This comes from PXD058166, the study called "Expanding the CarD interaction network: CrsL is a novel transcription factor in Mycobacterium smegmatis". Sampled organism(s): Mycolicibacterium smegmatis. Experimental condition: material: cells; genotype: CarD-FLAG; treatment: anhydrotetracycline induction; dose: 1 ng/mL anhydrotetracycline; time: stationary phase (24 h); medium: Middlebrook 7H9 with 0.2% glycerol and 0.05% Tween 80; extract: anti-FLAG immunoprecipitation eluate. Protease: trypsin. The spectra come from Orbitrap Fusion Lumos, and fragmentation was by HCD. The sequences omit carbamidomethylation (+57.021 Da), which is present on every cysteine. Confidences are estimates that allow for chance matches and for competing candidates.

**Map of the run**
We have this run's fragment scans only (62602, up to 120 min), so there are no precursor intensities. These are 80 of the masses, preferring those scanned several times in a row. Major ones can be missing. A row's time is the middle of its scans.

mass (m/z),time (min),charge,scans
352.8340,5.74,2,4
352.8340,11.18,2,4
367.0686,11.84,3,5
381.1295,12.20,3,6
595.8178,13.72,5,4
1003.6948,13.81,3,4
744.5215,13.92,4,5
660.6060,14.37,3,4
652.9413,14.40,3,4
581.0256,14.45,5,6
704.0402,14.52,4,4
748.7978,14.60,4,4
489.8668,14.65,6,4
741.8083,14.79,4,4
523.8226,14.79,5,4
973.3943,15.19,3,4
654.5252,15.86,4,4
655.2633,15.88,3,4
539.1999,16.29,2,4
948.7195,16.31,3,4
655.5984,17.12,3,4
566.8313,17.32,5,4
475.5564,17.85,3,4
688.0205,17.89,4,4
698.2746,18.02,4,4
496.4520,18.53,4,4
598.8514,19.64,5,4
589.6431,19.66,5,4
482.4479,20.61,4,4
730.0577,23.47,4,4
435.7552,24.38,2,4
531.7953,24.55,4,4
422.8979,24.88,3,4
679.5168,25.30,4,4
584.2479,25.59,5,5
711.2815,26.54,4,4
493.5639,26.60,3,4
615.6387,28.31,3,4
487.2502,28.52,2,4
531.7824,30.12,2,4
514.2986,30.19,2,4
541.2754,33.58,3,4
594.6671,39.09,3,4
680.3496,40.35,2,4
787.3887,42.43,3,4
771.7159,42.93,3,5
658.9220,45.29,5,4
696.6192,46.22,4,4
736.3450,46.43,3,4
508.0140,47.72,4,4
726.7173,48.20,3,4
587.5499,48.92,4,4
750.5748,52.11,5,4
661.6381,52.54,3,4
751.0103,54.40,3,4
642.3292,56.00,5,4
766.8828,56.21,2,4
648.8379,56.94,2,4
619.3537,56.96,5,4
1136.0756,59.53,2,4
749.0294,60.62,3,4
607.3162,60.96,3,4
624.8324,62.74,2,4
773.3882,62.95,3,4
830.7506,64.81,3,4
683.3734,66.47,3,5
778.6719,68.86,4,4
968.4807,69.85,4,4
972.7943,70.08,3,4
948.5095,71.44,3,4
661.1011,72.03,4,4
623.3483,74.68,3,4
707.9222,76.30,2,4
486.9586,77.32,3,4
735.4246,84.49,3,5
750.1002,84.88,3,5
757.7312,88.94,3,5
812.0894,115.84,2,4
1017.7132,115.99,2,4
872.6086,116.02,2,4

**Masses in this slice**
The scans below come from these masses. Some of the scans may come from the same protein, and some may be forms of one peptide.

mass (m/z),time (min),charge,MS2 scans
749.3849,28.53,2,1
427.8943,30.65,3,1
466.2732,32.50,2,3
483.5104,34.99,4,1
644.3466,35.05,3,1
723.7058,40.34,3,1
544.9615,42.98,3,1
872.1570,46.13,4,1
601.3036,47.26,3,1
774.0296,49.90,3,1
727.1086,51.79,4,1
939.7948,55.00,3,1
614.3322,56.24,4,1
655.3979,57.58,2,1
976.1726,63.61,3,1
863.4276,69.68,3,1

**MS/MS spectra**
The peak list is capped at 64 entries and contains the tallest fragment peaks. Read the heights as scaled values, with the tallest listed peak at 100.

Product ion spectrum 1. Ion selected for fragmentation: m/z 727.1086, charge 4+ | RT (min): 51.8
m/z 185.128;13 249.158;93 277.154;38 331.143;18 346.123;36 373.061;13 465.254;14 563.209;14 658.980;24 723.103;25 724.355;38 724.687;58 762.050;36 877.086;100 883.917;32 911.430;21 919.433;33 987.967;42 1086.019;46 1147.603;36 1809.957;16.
Sequence: YLTEDLPVHADDLTEFNGDRALCIK
Certainty: high
Peak annotations:
  185.128 int(AL)
  249.158 a2
  277.154 b2
  346.123 int(TED)
  658.980 y17³⁺
  724.355 y19³⁺
  724.687 y19³⁺ iso1
  762.050 y20³⁺
  877.086 y23³⁺
  883.917 y15²⁺
  919.433 y16²⁺
  987.967 y17²⁺
  1086.019 y19²⁺

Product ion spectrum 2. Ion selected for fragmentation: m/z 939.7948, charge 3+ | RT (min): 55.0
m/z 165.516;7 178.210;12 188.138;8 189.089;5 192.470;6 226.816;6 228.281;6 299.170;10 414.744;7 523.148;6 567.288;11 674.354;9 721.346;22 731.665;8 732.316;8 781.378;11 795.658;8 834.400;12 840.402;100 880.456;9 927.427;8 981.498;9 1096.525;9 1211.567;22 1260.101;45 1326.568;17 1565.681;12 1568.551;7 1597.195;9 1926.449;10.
Sequence: LGQPPSGYGVLLATHDDDTVDVFTSGR
Certainty: high
Peak annotations:
  299.170 b3
  567.288 y5
  732.316 y13²⁺
  781.378 y7
  840.402 b9-NH3
  880.456 y8
  981.498 y9
  1096.525 y10
  1211.567 y11
  1260.101 y24²⁺
  1326.568 y12

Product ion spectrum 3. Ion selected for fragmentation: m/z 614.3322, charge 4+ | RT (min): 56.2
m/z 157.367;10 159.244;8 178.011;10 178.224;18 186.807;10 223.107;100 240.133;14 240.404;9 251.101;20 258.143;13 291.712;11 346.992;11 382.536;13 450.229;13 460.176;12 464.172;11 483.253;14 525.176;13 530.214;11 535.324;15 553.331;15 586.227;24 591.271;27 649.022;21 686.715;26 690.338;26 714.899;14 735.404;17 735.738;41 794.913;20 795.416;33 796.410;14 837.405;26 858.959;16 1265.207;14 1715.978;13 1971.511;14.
Sequence: SYFLNIKGPELLNKFVGETER
Certainty: high
Peak annotations:
  223.107 a2
  251.101 b2
  483.253 y8²⁺
  591.271 y5
  690.338 y6
  735.404 y19³⁺
  735.738 y19³⁺ iso1
  794.913 y14²⁺
  795.416 y14²⁺ iso1
  837.405 y7
  858.959 y15²⁺

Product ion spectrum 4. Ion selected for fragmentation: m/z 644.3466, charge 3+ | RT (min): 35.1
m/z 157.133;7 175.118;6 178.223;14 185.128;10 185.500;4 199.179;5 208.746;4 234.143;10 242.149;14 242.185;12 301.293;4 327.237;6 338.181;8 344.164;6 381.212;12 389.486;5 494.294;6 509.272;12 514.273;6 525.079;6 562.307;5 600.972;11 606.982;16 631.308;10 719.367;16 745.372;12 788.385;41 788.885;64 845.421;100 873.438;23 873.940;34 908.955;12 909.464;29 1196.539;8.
Sequence: IKIERPDAEAAQDIFSK
Certainty: high
Peak annotations:
  234.143 y2
  242.185 b2
  381.212 y3
  494.294 y4
  562.307 b10²⁺
  719.367 b13²⁺
  788.885 y14²⁺
  845.421 y15²⁺
  909.464 y16²⁺

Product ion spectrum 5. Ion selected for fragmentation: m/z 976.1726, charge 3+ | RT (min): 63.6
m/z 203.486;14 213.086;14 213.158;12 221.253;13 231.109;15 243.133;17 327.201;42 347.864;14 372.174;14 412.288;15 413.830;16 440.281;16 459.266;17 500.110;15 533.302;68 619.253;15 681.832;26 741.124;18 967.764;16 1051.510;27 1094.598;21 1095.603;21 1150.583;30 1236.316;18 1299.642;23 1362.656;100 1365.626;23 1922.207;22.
Sequence: IPKAEVEDLVLEEVPDVSYNDIGGLGR
Certainty: low
Peak annotations:
  372.174 int(LEE)
  459.266 y5
  681.832 y13²⁺
  1051.510 y10
  1094.598 b10
  1095.603 b10 iso1
  1150.583 y11
  1362.656 y13

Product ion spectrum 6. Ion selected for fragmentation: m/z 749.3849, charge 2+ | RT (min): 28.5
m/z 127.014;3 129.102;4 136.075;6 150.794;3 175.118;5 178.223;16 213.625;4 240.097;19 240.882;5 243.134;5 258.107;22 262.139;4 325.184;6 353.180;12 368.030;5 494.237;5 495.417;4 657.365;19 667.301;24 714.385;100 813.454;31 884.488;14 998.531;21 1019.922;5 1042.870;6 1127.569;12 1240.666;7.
Sequence: EQLENAVGPQSGLR
Certainty: very high
Peak annotations:
  175.118 y1
  240.097 b2-H2O
  243.134 int(LE)
  258.107 b2
  325.184 int(AVGP)
  353.180 b3-H2O
  657.365 y6
  667.301 b6-H2O
  714.385 y7
  813.454 y8
  884.488 y9
  998.531 y10
  1127.569 y11
  1240.666 y12

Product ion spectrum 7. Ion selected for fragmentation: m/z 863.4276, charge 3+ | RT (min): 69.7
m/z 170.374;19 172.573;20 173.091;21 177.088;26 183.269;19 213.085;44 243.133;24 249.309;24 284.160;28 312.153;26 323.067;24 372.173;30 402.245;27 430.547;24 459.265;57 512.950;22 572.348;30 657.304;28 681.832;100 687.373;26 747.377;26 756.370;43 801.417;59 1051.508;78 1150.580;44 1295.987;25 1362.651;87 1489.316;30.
Sequence: AEVEDLVLEEVPDVSYNDIGGLGR
Certainty: high
Peak annotations:
  173.091 a2
  213.085 int(PD)
  243.133 int(LE)
  312.153 int(VPD)
  372.173 int(LEE)
  402.245 y4
  459.265 y5
  572.348 y6
  657.304 b6
  681.832 y13²⁺
  687.373 y7
  756.370 b7
  801.417 y8
  1051.508 y10
  1150.580 y11
  1362.651 y13

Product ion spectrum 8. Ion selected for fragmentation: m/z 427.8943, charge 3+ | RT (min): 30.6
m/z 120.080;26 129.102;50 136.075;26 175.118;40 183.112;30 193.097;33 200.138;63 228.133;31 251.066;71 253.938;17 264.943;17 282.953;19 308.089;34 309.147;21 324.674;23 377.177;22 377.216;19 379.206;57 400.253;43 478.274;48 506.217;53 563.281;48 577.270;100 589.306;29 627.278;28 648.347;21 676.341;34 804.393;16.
Sequence: SRFGEVQVGFR
Certainty: very high
Peak annotations:
  120.080 immonium F
  175.118 y1
  379.206 y3
  478.274 y4
  577.270 b5
  589.306 y5-NH3
  648.347 a6
  676.341 b6
  804.393 b7

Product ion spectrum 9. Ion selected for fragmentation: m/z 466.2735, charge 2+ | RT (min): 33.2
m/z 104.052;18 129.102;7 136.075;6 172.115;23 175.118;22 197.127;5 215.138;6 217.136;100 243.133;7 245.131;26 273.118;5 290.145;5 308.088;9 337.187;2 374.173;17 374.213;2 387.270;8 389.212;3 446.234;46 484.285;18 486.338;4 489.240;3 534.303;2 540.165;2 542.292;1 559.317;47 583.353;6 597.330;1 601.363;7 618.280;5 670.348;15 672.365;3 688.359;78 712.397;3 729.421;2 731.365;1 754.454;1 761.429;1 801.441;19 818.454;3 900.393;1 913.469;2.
Sequence: KIMLGVDR
Certainty: very high
Peak annotations:
  104.052 immonium M
  175.118 y1
  273.118 y2-NH3
  290.145 y2
  389.212 y3
  446.234 y4
  542.292 y5-NH3
  559.317 y5
Likely also present: RLVDVSQDVIVR (3+), giving y3 387.270, b4 484.285, y4 486.338, b5 583.353, y5 601.363, y6 729.421, b8 913.469

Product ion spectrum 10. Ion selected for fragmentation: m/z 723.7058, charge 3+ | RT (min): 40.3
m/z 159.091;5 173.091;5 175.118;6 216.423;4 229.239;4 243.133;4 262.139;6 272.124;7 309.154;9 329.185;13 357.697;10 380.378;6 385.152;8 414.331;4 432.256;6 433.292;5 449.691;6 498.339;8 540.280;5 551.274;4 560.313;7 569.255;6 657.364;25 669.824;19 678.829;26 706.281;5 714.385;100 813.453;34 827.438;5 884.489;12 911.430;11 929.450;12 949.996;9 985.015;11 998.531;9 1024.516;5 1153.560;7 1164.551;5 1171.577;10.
Relative to scan 6, this peptide measures about 671.34 Da heavier. Recurring here: that scan's y1, y6, y7, y8, y9 and y10. Moved by the same mass: scan 6's b2 to 929.450 (b8 here).
Sequence: EAAMLREQLENAVGPQSGLR
Certainty: very high
Peak annotations:
  173.091 a2
  175.118 y1
  243.133 int(LE)
  272.124 b3
  329.185 y6²⁺
  357.697 y7²⁺
  385.152 b4-H2O
  432.256 y4
  560.313 y5
  657.364 y6
  669.824 b12-H2O²⁺
  678.829 b12²⁺
  714.385 y7
  813.453 y8
  827.438 y15²⁺
  884.489 y9
  911.430 b8-H2O
  929.450 b8
  985.015 y18²⁺
  998.531 y10
  1024.516 b9-H2O
  1153.560 b10-H2O
  1171.577 b10

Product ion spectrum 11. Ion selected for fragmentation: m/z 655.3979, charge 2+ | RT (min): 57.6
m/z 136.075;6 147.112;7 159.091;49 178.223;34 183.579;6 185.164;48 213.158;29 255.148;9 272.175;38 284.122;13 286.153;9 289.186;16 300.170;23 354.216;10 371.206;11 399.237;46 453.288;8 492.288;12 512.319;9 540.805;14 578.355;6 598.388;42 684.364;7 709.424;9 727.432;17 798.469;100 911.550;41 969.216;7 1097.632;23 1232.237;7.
Sequence: IVWLAEPLVAAK
Certainty: very high
Peak annotations:
  147.112 y1
  159.091 immonium W
  185.164 a2
  213.158 b2
  272.175 int(WL-CO)
  286.153 int(VW)
  289.186 y3
  300.170 int(WL)
  371.206 int(WLA)
  399.237 b3
  512.319 b4
  540.805 y10-NH3²⁺
  598.388 y6
  709.424 y7-H2O
  727.432 y7
  798.469 y8
  911.550 y9
  1097.632 y10

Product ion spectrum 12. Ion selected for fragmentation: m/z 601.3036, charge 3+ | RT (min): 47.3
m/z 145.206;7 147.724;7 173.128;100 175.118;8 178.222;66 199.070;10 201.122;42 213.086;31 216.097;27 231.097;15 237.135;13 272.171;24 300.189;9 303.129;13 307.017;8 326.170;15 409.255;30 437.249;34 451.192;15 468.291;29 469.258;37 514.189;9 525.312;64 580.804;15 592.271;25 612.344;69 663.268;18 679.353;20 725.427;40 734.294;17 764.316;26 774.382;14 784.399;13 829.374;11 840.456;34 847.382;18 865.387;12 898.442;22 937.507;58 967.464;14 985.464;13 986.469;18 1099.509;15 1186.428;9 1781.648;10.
Sequence: TEAYASELPDLSGPVPR
Certainty: very high
Peak annotations:
  173.128 int(LS-CO)
  175.118 y1
  201.122 int(LS)
  213.086 b2-H2O
  231.097 b2
  272.171 y2
  326.170 int(LPD)
  468.291 y4
  469.258 y9²⁺
  525.312 y5
  612.344 y6
  725.427 y7
  734.294 b7-H2O
  840.456 y8
  847.382 b8-H2O
  865.387 b8
  937.507 y9

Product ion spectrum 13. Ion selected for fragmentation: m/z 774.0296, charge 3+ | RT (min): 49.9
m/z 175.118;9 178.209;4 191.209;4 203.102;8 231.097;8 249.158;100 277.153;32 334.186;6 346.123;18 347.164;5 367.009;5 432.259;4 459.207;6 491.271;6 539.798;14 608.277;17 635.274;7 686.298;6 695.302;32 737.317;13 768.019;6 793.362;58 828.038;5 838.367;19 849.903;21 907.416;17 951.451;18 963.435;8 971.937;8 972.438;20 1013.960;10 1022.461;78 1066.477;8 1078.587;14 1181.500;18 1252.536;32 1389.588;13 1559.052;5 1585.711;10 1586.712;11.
Compared with scan 1, the neutral mass is about 585.34 Da lighter. Recurring here: scan 1's b2. Shifted by that mass, divided by the ion's charge: scan 1's y17²⁺ to 695.302 (y12²⁺ here), y19²⁺ to 793.362 (y14²⁺ here).
Sequence: YLTEDLPVHADDLTEFNGDR
Certainty: very high
Peak annotations:
  175.118 y1
  203.102 int(TE-CO)
  231.097 int(TE)
  249.158 a2
  277.153 b2
  334.186 int(PVH)
  346.123 int(TED)
  347.164 y3
  459.207 int(LTED)
  608.277 y5
  635.274 int(PVHADD)
  686.298 y12-H2O²⁺
  695.302 y12²⁺
  737.317 y6
  768.019 p-H2O³⁺
  793.362 y14²⁺
  838.367 y7
  849.903 y15²⁺
  907.416 y16²⁺
  951.451 y8
  971.937 y17²⁺
  1022.461 y18²⁺
  1066.477 y9
  1181.500 y10
  1252.536 y11
  1389.588 y12
  1585.711 y14
  1586.712 y14 iso1

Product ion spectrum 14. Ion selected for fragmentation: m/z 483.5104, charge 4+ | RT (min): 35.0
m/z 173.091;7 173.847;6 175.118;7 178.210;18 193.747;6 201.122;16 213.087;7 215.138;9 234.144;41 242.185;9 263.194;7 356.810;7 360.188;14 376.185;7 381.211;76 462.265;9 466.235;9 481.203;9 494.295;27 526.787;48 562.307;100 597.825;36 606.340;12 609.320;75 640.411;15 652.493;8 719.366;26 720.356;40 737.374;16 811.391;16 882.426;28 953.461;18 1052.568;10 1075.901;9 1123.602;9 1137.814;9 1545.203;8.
Same neutral mass as scan 4, at another charge and at about the same time. Shared peaks include that scan's b2, b10²⁺, b13²⁺, y2, y3 and y4.
Sequence: IKIERPDAEAAQDIFSK
Certainty: very high
Peak annotations:
  213.087 int(PD)
  234.144 y2
  242.185 b2
  360.188 y6-H2O²⁺
  376.185 int(DIF)
  381.211 y3
  462.265 b8²⁺
  494.295 y4
  526.787 b9²⁺
  562.307 b10²⁺
  597.825 b11²⁺
  609.320 y5
  640.411 b5
  719.366 b13²⁺
  720.356 y6-NH3
  737.374 y6
  1052.568 b9
  1123.602 b10

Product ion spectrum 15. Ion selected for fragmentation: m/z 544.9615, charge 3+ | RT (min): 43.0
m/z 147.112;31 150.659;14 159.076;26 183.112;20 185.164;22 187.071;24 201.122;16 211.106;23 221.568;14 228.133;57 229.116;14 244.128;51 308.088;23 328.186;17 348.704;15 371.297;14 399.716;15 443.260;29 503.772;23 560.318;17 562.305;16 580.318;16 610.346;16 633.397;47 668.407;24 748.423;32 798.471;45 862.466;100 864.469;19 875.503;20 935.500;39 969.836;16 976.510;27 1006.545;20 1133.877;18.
Sequence: DALDVLAAANVHPQAK
Certainty: very high
Peak annotations:
  147.112 y1
  159.076 a2
  187.071 b2
  201.122 y2-NH3
  328.186 int(LDV)
  443.260 y4
  503.772 y10²⁺
  560.318 y11²⁺
  580.318 y5
  864.469 y8
  935.500 y9
  1006.545 y10

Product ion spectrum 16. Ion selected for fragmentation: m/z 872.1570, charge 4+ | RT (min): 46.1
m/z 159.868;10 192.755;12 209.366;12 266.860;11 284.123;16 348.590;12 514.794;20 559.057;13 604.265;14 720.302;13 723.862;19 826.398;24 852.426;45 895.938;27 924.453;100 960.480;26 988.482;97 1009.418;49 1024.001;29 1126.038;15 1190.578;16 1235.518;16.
Sequence: SESERSEGFPEGFAGAGSGSLSSEDAAELEALRR
Certainty: high
Peak annotations:
  284.123 int(PEG)
  514.794 y9²⁺
  720.302 b13²⁺
  723.862 y13²⁺
  826.398 y25³⁺
  852.426 y16²⁺
  895.938 y17²⁺
  924.453 y18²⁺
  988.482 y20²⁺
  1009.418 b9
  1024.001 y21²⁺
  1126.038 y23²⁺
  1235.518 b11

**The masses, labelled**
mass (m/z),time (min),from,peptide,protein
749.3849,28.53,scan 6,EQLENAVGPQSGLR,mpa
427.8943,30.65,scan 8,SRFGEVQVGFR,otsA
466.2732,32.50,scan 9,KIMLGVDR,otsA
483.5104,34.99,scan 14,IKIERPDAEAAQDIFSK,mpa
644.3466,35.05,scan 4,IKIERPDAEAAQDIFSK,mpa
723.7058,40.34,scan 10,EAAMLREQLENAVGPQSGLR,mpa
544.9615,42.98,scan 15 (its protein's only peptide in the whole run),DALDVLAAANVHPQAK,Polyprenyl synthetase (A0R029) (rests on one peptide)
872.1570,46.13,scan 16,SESERSEGFPEGFAGAGSGSLSSEDAAELEALRR,mpa
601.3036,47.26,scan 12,TEAYASELPDLSGPVPR,DUF3566 domain-containing protein (A0QNE2)
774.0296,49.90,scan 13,YLTEDLPVHADDLTEFNGDR,mpa
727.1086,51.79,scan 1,YLTEDLPVHADDLTEFNGDRALCIK,mpa
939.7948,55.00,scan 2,LGQPPSGYGVLLATHDDDTVDVFTSGR,mpa
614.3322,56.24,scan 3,SYFLNIKGPELLNKFVGETER,mpa
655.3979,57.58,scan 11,IVWLAEPLVAAK,mpa
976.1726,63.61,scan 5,IPKAEVEDLVLEEVPDVSYNDIGGLGR (uncertain),"mpa, if the peptide is right"
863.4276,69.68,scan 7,AEVEDLVLEEVPDVSYNDIGGLGR,mpa

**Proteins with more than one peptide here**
- Scans 1, 2, 3, 4, 6, 7, 10, 11, 13, 14 and 16: 10 peptides of Proteasome-associated ATPase (mpa, A0QZ54). These scans cover residues 2-55, 98-124, 189-200, 240-263, 331-351 and 439-480 of its 613 residues. Scan 5 may belong here too.
- Scans 8 and 9: 2 peptides of Trehalose-6-phosphate synthase (otsA, A0R4M9). These scans cover residues 232-242 and 283-290 of its 503 residues.